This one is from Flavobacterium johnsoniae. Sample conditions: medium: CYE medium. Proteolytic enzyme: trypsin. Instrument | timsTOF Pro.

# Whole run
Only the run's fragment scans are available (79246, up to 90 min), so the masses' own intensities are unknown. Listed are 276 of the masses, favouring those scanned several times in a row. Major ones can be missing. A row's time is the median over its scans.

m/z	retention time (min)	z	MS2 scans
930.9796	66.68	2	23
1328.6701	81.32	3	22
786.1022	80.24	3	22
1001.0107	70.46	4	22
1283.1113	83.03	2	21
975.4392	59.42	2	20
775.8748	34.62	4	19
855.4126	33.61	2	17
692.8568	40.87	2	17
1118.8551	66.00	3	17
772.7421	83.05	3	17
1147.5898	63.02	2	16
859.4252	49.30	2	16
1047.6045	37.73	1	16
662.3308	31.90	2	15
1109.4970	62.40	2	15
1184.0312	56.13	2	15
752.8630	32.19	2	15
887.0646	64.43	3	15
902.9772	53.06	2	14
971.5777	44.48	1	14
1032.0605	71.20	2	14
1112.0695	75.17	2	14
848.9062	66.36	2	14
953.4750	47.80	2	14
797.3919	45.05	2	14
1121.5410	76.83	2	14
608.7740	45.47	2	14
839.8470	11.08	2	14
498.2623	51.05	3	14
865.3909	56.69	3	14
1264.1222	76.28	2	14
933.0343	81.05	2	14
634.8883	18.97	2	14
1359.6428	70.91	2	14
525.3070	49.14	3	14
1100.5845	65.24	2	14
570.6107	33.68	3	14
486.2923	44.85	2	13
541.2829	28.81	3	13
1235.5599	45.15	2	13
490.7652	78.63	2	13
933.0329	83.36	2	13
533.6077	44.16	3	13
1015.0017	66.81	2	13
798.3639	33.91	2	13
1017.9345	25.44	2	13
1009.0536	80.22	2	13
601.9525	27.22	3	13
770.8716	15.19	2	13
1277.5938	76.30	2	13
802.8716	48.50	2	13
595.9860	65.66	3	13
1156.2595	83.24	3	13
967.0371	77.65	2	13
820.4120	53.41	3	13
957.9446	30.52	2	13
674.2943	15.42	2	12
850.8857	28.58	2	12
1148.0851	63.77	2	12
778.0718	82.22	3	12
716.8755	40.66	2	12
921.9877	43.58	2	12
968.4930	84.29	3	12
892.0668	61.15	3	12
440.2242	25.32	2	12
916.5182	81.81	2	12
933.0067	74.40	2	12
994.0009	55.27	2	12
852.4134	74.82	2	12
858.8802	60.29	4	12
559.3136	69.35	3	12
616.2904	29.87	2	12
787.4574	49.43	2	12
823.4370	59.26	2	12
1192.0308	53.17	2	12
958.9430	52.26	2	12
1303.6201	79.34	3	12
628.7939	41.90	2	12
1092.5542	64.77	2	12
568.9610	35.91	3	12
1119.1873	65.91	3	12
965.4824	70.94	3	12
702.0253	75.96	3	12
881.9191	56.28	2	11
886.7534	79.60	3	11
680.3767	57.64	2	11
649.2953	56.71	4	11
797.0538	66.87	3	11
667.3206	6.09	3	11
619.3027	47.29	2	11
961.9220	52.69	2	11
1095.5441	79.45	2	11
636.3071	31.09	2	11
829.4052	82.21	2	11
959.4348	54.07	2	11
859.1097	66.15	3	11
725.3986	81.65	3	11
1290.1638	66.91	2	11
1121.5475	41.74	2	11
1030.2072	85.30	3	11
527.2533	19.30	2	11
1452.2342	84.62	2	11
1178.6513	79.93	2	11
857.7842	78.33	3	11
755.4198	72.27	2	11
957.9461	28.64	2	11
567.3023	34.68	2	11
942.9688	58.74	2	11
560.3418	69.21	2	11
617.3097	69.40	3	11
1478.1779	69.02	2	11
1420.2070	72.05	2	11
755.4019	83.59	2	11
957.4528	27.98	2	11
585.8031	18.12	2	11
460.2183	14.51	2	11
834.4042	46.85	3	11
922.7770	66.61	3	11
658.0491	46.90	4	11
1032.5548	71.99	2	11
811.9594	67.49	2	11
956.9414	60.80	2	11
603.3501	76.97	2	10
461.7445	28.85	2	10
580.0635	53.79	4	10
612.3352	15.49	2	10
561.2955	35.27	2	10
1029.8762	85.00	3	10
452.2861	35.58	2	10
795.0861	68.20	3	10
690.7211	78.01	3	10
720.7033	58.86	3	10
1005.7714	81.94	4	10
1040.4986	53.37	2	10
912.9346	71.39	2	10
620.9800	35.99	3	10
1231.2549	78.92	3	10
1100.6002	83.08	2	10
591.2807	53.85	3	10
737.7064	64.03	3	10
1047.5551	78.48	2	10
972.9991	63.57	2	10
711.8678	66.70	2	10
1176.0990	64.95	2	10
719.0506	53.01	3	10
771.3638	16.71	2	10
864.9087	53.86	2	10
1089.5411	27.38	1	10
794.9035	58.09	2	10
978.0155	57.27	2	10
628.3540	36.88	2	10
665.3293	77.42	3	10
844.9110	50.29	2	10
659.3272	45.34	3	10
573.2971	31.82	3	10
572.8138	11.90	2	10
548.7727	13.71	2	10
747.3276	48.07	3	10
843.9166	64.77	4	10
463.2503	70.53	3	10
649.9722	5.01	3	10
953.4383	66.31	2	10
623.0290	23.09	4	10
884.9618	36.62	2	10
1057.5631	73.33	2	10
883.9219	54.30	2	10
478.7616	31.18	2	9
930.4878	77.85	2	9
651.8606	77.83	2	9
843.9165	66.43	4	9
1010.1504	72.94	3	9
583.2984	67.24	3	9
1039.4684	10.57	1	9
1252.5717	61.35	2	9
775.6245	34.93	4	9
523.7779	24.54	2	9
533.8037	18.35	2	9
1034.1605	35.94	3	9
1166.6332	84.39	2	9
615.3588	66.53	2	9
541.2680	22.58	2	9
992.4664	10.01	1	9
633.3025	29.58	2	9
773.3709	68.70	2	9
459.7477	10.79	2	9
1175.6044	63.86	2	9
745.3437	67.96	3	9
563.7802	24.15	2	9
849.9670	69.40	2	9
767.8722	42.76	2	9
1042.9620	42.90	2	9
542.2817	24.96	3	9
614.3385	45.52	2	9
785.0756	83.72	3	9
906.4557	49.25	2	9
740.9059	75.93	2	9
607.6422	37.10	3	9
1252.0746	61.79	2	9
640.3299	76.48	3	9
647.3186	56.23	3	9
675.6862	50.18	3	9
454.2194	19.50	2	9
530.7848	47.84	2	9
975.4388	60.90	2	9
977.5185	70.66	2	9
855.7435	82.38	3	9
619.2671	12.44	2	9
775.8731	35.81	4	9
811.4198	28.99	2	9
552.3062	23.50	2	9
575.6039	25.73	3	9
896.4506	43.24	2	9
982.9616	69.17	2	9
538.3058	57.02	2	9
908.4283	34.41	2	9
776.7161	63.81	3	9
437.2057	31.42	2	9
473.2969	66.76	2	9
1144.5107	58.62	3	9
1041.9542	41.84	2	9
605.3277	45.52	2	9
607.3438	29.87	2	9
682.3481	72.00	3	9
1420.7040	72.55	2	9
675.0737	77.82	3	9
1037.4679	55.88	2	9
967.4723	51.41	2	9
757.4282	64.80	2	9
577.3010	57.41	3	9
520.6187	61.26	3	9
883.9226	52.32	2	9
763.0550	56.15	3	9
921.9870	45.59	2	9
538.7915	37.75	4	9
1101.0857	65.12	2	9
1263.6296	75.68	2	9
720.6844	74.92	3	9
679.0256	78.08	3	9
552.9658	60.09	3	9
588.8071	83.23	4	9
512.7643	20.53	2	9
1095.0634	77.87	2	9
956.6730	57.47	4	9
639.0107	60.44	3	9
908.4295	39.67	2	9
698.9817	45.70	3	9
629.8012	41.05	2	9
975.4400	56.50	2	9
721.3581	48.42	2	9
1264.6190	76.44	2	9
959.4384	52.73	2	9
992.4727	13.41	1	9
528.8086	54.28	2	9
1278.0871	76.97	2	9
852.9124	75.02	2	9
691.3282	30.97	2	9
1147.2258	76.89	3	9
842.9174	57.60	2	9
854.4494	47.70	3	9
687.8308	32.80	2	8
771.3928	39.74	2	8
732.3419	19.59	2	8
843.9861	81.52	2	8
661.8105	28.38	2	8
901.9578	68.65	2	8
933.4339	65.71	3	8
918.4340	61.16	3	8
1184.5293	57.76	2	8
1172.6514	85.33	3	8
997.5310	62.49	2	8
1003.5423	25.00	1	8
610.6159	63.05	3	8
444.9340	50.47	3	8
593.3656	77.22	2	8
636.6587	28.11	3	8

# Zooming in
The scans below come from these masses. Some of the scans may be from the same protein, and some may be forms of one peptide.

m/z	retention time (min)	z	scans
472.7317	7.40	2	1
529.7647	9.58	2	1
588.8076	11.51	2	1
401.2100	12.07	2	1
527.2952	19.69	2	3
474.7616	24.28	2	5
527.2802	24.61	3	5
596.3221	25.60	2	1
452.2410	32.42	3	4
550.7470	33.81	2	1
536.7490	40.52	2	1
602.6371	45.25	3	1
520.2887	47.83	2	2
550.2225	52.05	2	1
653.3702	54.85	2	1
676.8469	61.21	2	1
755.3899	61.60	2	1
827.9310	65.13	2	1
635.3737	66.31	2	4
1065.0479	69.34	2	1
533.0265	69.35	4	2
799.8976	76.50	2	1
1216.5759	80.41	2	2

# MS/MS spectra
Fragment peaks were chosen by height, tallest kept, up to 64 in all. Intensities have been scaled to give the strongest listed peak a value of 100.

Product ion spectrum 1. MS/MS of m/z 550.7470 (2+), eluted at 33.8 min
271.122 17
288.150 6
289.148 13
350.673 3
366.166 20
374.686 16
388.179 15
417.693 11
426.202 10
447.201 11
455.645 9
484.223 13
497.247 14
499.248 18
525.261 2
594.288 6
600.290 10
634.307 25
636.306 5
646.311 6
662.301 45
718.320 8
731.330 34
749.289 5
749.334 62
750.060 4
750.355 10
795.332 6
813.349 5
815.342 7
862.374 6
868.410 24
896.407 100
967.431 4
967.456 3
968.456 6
Candidate: MRPNYSFAD
Estimated confidence: very high, 99%
Other candidates: -
Source protein: DUF3300 domain-containing protein (SAMN05444388_102334, A0A1M5J0N9)
Peak annotations:
813.35: y7
288.15: b2
499.25: b4
662.30: b5
749.33: b6
896.41: b7
967.46: b8
484.22: b8^2
795.33: y7-H2O
271.12: b2-NH3
731.33: b6-H2O
366.17: b6-H2O^2
868.41: a7

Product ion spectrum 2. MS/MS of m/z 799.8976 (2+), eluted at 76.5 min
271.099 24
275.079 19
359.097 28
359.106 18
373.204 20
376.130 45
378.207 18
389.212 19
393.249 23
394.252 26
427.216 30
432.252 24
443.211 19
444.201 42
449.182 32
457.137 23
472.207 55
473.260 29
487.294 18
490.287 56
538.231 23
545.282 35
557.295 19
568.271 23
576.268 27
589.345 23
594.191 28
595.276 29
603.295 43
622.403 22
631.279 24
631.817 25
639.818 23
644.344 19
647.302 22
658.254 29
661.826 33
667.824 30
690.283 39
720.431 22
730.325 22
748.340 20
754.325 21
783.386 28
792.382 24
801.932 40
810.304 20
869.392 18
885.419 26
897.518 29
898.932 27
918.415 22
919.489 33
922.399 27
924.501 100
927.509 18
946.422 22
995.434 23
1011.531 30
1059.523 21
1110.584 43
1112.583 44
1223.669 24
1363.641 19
Candidate: C(+57.02)NTLWTSFVLETK
Estimated confidence: very high, 99%
Other candidates: -
Source protein: Zn-dependent hydrolase of the beta-lactamase fold-like protein (Fjoh_4699, A5FAR2)
Peak annotations:
490.29: y4
924.50: y8
1110.58: y9
1223.67: y10
275.08: b2
376.13: b3
473.26: y4-NH3
359.11: b3-NH3

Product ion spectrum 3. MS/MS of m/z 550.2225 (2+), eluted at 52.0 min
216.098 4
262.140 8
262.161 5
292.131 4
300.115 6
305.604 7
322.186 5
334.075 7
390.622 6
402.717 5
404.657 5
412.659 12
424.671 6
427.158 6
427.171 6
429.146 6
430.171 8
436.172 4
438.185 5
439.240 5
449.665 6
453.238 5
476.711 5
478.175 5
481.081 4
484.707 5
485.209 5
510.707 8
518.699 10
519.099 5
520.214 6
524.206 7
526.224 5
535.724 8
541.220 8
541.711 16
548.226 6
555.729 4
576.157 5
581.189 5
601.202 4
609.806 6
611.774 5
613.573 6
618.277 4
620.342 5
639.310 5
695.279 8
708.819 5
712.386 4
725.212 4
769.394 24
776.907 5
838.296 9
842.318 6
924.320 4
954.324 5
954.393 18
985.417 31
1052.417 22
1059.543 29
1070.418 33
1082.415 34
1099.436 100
Candidate: none found

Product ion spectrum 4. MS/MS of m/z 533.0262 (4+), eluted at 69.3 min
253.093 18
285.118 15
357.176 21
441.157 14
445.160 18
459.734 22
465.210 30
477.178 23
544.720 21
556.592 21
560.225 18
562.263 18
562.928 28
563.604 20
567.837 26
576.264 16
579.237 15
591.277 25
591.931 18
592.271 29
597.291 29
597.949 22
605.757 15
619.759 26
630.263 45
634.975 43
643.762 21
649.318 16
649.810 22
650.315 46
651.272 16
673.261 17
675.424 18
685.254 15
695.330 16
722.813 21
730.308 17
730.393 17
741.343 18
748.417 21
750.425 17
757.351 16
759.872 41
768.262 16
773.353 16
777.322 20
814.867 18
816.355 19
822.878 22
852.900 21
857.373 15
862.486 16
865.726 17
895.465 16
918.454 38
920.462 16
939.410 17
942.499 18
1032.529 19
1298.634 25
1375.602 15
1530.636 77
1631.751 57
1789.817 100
Candidate: LLLSANGYHEIGMDHFALK
Estimated confidence: high, 90%
Other candidates: -
Source protein: Coproporphyrinogen-III oxidase (Fjoh_2542, A5FGU6)
Peak annotations:
730.39: y6
918.45: y8
459.73: y8^2
649.32: y11^2
1631.75: y14
1789.82: y16
597.29: y16^3
634.98: y17^3
441.16: internal GMDH

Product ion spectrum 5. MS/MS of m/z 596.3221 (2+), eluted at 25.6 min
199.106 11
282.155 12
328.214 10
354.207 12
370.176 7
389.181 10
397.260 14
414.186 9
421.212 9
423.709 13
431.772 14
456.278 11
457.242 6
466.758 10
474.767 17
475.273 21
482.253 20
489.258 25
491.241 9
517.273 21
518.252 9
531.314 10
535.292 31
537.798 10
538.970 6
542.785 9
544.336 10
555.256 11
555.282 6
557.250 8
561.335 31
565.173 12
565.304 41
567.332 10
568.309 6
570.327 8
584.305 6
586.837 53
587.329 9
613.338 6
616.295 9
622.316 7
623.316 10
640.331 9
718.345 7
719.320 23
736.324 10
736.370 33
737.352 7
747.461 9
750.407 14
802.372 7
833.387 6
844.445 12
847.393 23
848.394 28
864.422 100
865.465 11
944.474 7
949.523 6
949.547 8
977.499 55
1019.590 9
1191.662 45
Candidate: TLIQNSPQYK
Estimated confidence: very high, 99%
Other candidates: -
Source protein: Zn-dependent hydrolase of the beta-lactamase fold-like protein (Fjoh_4699, A5FAR2)
Peak annotations:
535.29: y4
622.32: y5
736.37: y6
864.42: y7
977.50: y8
489.26: y8^2
456.28: b4
570.33: b5
421.21: y3-NH3
518.25: y4-NH3
718.35: y6-H2O
847.39: y7-NH3
423.71: y7-H2O^2
640.33: b6-NH3
389.18: internal PQY

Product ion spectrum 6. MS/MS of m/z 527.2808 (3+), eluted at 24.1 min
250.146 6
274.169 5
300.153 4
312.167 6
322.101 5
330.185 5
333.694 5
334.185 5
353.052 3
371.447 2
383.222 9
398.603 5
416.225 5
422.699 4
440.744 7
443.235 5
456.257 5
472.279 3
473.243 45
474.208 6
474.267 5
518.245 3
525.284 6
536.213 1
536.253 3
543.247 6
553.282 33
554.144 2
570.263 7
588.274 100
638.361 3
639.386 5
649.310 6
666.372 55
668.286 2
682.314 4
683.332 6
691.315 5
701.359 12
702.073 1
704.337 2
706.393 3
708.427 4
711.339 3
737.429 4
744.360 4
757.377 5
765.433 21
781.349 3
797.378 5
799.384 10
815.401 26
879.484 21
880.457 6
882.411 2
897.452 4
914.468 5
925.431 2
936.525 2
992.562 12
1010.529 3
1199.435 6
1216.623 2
Candidate: no confident match

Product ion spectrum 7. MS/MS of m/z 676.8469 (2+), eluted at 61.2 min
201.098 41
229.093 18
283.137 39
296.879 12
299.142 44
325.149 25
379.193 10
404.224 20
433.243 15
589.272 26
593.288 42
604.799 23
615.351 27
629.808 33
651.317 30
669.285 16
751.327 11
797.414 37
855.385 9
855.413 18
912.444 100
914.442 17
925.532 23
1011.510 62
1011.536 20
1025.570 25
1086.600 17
Candidate: NNIVDYINYPK
Estimated confidence: high, 90%
Other candidates: -
Source protein: Pseudouridine synthase (Q8RIU2)
Peak annotations:
797.41: y6
912.44: y7
1011.51: y8
229.09: b2
325.15: b3-NH3
201.10: a2

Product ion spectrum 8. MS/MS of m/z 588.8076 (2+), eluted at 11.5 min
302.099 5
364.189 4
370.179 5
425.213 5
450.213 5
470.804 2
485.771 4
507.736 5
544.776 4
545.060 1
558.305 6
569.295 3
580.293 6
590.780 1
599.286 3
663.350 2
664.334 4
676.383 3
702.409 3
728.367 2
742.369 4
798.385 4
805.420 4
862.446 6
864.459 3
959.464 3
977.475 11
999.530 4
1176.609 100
Candidate: AKDGELISSEK
Estimated confidence: very high, 99%
Other candidates: -
Source protein: Lipopolysaccharide export system permease protein (SAMN05444388_106154, A0A1M5Q3Q0)
Peak annotations:
450.21: y4
676.38: y6
805.42: y7
862.45: y8
977.48: y9
959.46: y9-H2O
544.78: y10-NH3^2
580.29: precursor-NH3^2
1176.61: precursor

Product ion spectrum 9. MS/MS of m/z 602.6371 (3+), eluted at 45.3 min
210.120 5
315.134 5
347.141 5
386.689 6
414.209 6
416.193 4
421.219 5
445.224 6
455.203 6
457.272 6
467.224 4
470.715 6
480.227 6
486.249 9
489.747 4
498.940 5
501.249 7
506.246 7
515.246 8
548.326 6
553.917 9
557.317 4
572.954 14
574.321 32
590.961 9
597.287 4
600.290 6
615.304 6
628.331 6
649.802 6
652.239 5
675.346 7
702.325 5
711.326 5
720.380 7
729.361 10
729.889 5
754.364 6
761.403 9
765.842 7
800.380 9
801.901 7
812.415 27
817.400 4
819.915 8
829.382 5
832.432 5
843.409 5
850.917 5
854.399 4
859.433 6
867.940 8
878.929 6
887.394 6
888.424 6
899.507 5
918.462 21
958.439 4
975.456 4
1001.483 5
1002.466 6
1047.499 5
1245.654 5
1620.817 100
Candidate: ANYGRPGTASAWENAIK
Estimated confidence: high, 90%
Other candidates: -
Source protein: Formiminoglutamase (SAMN05444388_10242, A0A1M5ICE9)
Peak annotations:
574.32: y5
918.46: y8
1620.82: y15
867.94: y16^2
817.40: b8
888.42: b9
975.46: b10
486.25: y9-H2O^2
720.38: y14-H2O^2
801.90: y15-H2O^2
859.43: y16-NH3^2
800.38: b8-NH3
958.44: b10-NH3
515.25: b11-NH3^2
416.19: internal ASAW

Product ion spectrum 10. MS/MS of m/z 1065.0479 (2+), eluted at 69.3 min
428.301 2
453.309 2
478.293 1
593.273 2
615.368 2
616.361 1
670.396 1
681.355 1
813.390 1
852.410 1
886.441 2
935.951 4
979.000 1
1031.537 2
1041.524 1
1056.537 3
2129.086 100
Candidate: LLLSANGYHEIGMDHFALK
Estimated confidence: low, 60%
Other candidates: none of these (low, 40%)
Source protein: Coproporphyrinogen-III oxidase (Fjoh_2542, A5FGU6), if the peptide is right
Peak annotations:
615.37: y5
1031.54: y9
1056.54: precursor-NH3^2
2129.09: precursor

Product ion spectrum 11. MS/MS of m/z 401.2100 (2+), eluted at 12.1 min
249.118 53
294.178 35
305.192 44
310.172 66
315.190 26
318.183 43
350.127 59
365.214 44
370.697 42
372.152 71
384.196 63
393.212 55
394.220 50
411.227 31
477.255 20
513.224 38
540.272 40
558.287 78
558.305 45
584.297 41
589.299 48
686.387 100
Candidate: no confident match

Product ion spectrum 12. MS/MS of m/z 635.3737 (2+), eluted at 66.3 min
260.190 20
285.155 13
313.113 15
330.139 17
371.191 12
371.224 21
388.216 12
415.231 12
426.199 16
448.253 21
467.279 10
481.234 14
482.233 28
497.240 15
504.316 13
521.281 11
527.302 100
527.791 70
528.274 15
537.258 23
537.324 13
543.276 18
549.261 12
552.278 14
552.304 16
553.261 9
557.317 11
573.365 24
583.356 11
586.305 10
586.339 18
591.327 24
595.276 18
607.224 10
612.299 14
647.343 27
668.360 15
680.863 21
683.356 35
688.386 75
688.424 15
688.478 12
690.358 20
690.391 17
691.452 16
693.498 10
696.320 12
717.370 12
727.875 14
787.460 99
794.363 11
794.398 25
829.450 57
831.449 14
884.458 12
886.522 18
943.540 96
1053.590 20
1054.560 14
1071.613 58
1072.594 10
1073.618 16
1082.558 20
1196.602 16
Candidate: VVQGVVDALELK
Estimated confidence: very high, 99%
Other candidates: -
Source protein: Ribosomal RNA small subunit methyltransferase G (rsmG, A5FJ42)
Peak annotations:
573.37: y5
688.39: y6
787.46: y7
886.52: y8
943.54: y9
1071.61: y10
371.22: y3-H2O
1053.59: y10-H2O
1054.56: y10-NH3
527.30: y10-H2O^2
527.79: y10-NH3^2
285.16: internal VQG
371.19: internal GVVD

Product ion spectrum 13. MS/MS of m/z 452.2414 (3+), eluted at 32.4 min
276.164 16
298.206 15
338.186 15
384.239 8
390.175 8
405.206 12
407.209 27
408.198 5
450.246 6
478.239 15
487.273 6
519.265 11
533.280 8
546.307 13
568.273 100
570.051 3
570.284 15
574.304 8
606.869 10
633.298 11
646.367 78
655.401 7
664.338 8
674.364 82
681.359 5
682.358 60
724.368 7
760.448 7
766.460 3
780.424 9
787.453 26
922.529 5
Candidate: SYRAPVIYETR
Estimated confidence: very high, 99%
Other candidates: -
Source protein: DUF3300 domain-containing protein (SAMN05444388_102334, A0A1M5J0N9)
Peak annotations:
276.16: y2
405.21: y3
568.27: y4
681.36: y5
780.42: y6
407.21: b3
478.24: b4
674.36: b6
787.45: b7
664.34: y5-NH3
390.18: b3-NH3
450.25: a4
646.37: a6

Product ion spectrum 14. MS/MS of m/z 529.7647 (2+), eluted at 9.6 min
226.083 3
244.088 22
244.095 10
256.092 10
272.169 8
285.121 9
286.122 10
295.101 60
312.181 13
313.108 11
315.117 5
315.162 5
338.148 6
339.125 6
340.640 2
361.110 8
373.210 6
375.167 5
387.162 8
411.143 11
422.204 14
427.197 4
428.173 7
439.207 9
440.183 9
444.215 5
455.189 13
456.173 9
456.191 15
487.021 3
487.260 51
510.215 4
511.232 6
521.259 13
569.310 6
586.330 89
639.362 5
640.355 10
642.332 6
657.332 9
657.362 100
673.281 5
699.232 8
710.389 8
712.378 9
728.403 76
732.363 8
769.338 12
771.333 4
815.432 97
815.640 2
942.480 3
Candidate: ENSAAVNTPR
Estimated confidence: very high, 99%
Other candidates: -
Source protein: DUF3300 domain-containing protein (SAMN05444388_102334, A0A1M5J0N9)
Peak annotations:
272.17: y2
373.21: y3
487.26: y4
586.33: y5
657.36: y6
728.40: y7
815.43: y8
244.10: b2
569.31: y5-NH3
639.36: y6-H2O
710.39: y7-H2O
226.08: b2-H2O
313.11: b3-H2O
455.19: b5-H2O
456.17: b5-NH3
769.34: b8-H2O
521.26: precursor-NH3^2
315.16: internal VNT

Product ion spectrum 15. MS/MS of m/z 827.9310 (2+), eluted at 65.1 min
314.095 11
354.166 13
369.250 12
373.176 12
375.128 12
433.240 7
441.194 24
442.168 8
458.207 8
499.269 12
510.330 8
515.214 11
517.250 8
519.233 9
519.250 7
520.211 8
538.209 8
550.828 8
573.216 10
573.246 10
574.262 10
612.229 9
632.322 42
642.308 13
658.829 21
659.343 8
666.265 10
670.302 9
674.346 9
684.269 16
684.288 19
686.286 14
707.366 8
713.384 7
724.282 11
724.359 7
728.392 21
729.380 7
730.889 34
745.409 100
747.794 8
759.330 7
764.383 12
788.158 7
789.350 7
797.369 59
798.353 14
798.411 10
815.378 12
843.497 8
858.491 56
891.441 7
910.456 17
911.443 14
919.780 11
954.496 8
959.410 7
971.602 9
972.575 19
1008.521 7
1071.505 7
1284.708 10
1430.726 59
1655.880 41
Candidate: (-18.01)-EIESDQLILIEENK
Estimated confidence: moderate, 75%
Other candidates: none of these (very low, 25%)
Source protein: Coproporphyrinogen-III oxidase (Fjoh_2542, A5FGU6), if the peptide is right
Peak annotations:
519.23: y4
632.32: y5
745.41: y6
858.49: y7
1430.73: y12
354.17: b3
441.19: b4
684.29: b6
797.37: b7
910.46: b8
373.18: y3-NH3
728.39: y6-NH3
707.37: y12-NH3^2
538.21: b5-H2O
666.27: b6-H2O

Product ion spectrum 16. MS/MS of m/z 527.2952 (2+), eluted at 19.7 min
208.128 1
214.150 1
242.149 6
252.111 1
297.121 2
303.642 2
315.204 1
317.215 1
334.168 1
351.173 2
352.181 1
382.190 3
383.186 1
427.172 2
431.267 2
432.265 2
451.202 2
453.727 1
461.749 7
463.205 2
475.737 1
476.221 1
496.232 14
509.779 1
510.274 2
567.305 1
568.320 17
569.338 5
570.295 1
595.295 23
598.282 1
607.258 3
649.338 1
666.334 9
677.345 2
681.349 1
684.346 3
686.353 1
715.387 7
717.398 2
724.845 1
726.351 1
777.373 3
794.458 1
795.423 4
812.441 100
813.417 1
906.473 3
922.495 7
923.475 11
Candidate: IQPFHNVAK
Estimated confidence: very high, 99%
Other candidates: -
Source protein: Coproporphyrinogen-III oxidase (Fjoh_2542, A5FGU6)
Peak annotations:
317.22: y3
568.32: y5
715.39: y6
812.44: y7
242.15: b2
923.48: y8-NH3
382.19: internal PFH
496.23: internal PFHN
595.30: internal PFHNV
666.33: internal PFHNVA

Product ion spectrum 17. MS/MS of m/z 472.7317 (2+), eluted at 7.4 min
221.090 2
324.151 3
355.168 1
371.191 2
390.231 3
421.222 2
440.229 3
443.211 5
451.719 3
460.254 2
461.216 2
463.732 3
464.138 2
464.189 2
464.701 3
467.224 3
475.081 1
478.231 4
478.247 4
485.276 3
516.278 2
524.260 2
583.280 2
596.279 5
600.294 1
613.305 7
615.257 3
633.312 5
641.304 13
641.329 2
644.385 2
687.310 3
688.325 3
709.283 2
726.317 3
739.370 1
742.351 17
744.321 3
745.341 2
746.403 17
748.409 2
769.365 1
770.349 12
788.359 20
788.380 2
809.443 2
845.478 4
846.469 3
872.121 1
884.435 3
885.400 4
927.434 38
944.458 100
Candidate: RTYGYER
Estimated confidence: very high, 99%
Other candidates: -
Source protein: DUF3300 domain-containing protein (SAMN05444388_102334, A0A1M5J0N9)
Peak annotations:
467.22: y3
687.31: y5
788.36: y6
421.22: b3
478.25: b4
641.30: b5
770.35: b6
461.22: b4-NH3
742.35: a6
463.73: precursor-H2O^2
944.46: precursor

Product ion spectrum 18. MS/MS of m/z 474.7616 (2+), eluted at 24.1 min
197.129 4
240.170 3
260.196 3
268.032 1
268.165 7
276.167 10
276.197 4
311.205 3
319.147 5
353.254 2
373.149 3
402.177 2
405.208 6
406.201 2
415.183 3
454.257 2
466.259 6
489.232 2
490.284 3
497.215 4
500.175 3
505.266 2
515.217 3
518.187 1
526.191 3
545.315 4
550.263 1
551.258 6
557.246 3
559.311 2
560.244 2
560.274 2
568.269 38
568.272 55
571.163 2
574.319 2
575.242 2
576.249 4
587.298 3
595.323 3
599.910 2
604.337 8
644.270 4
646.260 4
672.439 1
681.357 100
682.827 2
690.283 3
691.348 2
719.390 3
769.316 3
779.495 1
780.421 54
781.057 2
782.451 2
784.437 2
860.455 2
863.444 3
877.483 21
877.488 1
Against scan 13, this peptide measures about 406.19 Da lighter. The peaks in common include that scan's y2, y3, y4, y5 and y6. Moved by the same mass: that scan's b6 to 268.17 (b3 here).
Candidate: APVIYETR
Estimated confidence: very high, 99%
Other candidates: -
Source protein: DUF3300 domain-containing protein (SAMN05444388_102334, A0A1M5J0N9)
Peak annotations:
276.17: y2
405.21: y3
568.27: y4
681.36: y5
780.42: y6
877.48: y7
268.17: b3
550.26: y4-H2O
860.46: y7-NH3
240.17: a3
197.13: internal PV
505.27: internal VIYE

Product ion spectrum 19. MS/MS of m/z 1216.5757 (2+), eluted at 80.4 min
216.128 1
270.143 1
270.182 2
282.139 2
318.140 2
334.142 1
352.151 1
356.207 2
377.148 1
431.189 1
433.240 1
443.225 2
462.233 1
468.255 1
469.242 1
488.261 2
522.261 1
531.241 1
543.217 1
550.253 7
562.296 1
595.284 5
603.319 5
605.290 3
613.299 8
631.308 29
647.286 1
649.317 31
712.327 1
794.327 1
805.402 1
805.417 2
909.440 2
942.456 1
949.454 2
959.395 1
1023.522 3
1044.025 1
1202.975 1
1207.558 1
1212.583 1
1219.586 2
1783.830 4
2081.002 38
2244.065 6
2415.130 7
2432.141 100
Candidate: TSYPTVPYWNEAAFTIEEWK
Estimated confidence: high, 90%
Other candidates: -
Source protein: Coproporphyrinogen-III oxidase (Fjoh_2542, A5FGU6)
Peak annotations:
462.23: y3
805.40: y6
1023.52: y8
1783.83: y14
2081.00: y17
2244.07: y18
352.15: b3
550.25: b5
649.32: b6
909.44: b8
334.14: b3-H2O
431.19: b4-H2O
631.31: b6-H2O
1207.56: precursor-H2O^2
2432.14: precursor

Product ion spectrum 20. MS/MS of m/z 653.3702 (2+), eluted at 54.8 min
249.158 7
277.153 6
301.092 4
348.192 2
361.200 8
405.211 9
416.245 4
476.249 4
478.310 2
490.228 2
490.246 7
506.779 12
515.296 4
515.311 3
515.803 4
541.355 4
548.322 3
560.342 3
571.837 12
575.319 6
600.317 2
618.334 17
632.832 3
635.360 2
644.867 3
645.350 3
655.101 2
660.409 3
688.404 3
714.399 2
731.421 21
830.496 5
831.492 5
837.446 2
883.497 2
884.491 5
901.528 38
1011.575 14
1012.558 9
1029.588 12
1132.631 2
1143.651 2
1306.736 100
Candidate: YIQAVLKEWR
Estimated confidence: very high, 99%
Other candidates: -
Source protein: Coproporphyrinogen-III oxidase (Fjoh_2542, A5FGU6)
Peak annotations:
361.20: y2
490.25: y3
618.33: y4
731.42: y5
830.50: y6
901.53: y7
1029.59: y8
515.30: y8^2
571.84: y9^2
277.15: b2
405.21: b3
476.25: b4
575.32: b5
688.40: b6
600.32: y4-H2O
714.40: y5-NH3
883.50: y7-H2O
884.49: y7-NH3
1011.58: y8-H2O
1012.56: y8-NH3
506.78: y8-NH3^2
249.16: a2
660.41: a6
644.87: precursor-NH3^2

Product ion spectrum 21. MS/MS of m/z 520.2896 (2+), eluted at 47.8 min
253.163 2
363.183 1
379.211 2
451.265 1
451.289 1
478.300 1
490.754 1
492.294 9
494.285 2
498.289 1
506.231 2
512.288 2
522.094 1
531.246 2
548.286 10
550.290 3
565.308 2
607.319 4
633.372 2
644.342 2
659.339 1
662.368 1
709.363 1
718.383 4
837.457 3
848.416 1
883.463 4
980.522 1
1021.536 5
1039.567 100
Candidate: RLYDLGFR
Estimated confidence: very high, 99%
Other candidates: -
Source protein: Coproporphyrinogen-III oxidase (Fjoh_2542, A5FGU6)
Peak annotations:
379.21: y3
492.29: y4
607.32: y5
883.46: y7
548.29: b4
718.38: b6
253.16: b2-NH3
531.25: b4-NH3
644.34: b5-NH3
848.42: b7-NH3
1039.57: precursor

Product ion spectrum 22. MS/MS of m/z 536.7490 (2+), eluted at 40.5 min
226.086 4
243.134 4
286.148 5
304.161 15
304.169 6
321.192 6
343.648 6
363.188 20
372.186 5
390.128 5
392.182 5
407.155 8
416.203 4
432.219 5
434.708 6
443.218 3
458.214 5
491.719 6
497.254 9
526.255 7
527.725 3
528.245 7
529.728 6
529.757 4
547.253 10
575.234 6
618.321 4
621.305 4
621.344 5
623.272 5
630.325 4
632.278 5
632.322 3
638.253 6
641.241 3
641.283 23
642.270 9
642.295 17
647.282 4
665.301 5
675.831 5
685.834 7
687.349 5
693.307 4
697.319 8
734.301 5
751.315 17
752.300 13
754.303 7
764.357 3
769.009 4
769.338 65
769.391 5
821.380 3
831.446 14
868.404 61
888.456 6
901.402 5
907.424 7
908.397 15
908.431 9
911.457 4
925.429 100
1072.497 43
Candidate: FGVQDYSEK
Estimated confidence: very high, 99%
Other candidates: -
Source protein: Coproporphyrinogen-III oxidase (Fjoh_2542, A5FGU6)
Peak annotations:
363.19: y3
526.26: y4
641.28: y5
769.34: y6
868.40: y7
434.71: y7^2
925.43: y8
304.17: b3
432.22: b4
547.25: b5
623.27: y5-H2O
752.30: y6-NH3
907.42: y8-H2O
908.40: y8-NH3
528.25: precursor-NH3^2
1072.50: precursor
407.16: internal QDY

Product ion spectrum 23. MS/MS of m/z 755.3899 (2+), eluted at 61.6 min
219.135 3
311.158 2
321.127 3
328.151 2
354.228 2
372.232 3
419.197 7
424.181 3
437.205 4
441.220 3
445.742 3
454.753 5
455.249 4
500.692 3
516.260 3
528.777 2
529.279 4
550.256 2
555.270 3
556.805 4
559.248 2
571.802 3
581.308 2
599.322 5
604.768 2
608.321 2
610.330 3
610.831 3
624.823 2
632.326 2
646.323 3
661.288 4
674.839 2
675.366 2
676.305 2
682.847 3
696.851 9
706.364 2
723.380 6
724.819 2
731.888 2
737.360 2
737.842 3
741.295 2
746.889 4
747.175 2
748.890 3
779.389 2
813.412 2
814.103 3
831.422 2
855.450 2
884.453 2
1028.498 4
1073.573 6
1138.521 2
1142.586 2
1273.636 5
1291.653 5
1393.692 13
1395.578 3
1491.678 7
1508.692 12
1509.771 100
Candidate: RKSPETNLFSMTV
Estimated confidence: high, 90%
Other candidates: -
Source protein: Coproporphyrinogen-III oxidase (Fjoh_2542, A5FGU6)
Peak annotations:
219.14: y2
437.21: y4
372.23: b3
813.41: b7
1073.57: b9
1291.65: b11
646.32: b11^2
696.85: b12^2
419.20: y4-H2O
354.23: b3-H2O
581.31: b5-NH3
454.75: b8-H2O^2
455.25: b8-NH3^2
528.78: b9-NH3^2
1142.59: b10-H2O
571.80: b10-H2O^2
1273.64: b11-H2O
746.89: precursor-NH3^2
1509.77: precursor
328.15: internal PET

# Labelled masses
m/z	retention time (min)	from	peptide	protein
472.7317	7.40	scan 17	RTYGYER	DUF3300 domain-containing protein (A0A1M5J0N9)
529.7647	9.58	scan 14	ENSAAVNTPR	DUF3300 domain-containing protein (A0A1M5J0N9)
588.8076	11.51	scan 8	AKDGELISSEK	Lipopolysaccharide export system permease protein (A0A1M5Q3Q0)
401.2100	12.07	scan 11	unknown	-
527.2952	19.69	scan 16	IQPFHNVAK	Coproporphyrinogen-III oxidase (A5FGU6)
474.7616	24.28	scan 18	APVIYETR	DUF3300 domain-containing protein (A0A1M5J0N9)
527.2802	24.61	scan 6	unknown	-
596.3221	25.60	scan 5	TLIQNSPQYK	Zn-dependent hydrolase of the beta-lactamase fold-like protein (A5FAR2)
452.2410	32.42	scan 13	SYRAPVIYETR	DUF3300 domain-containing protein (A0A1M5J0N9)
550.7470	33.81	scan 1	MRPNYSFAD	DUF3300 domain-containing protein (A0A1M5J0N9)
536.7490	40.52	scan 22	FGVQDYSEK	Coproporphyrinogen-III oxidase (A5FGU6)
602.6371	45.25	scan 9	ANYGRPGTASAWENAIK	Formiminoglutamase (A0A1M5ICE9)
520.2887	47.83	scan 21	RLYDLGFR	Coproporphyrinogen-III oxidase (A5FGU6)
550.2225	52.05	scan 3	unknown	-
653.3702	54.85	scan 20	YIQAVLKEWR	Coproporphyrinogen-III oxidase (A5FGU6)
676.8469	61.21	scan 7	NNIVDYINYPK	Pseudouridine synthase (Q8RIU2)
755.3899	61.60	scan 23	RKSPETNLFSMTV	Coproporphyrinogen-III oxidase (A5FGU6)
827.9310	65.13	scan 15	(-18.01)-EIESDQLILIEENK (uncertain)	Coproporphyrinogen-III oxidase (A5FGU6), if the peptide is right
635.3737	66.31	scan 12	VVQGVVDALELK	rsmG
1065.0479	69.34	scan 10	LLLSANGYHEIGMDHFALK (uncertain)	Coproporphyrinogen-III oxidase (A5FGU6), if the peptide is right
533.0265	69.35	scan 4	LLLSANGYHEIGMDHFALK	Coproporphyrinogen-III oxidase (A5FGU6)
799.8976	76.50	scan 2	C(+57.02)NTLWTSFVLETK	Zn-dependent hydrolase of the beta-lactamase fold-like protein (A5FAR2)
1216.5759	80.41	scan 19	TSYPTVPYWNEAAFTIEEWK	Coproporphyrinogen-III oxidase (A5FGU6)

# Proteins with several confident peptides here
- Scans 1, 13, 14, 17 and 18: 5 peptides of DUF3300 domain-containing protein (SAMN05444388_102334, A0A1M5J0N9). These scans cover residues 205-231 and 297-306 of its 425 residues.
- Scans 2 and 5: 2 peptides of Zn-dependent hydrolase of the beta-lactamase fold-like protein (Fjoh_4699, A5FAR2). These scans cover residues 34-43 and 232-244 of its 367 residues.
- Scans 4, 16, 19, 20, 21, 22 and 23: 7 peptides of Coproporphyrinogen-III oxidase (Fjoh_2542, A5FGU6). These scans cover residues 17-36, 84-93, 158-165, 169-177, 185-193, 276-294 and 442-454 of its 454 residues. Scans 10 and 15 may belong here too.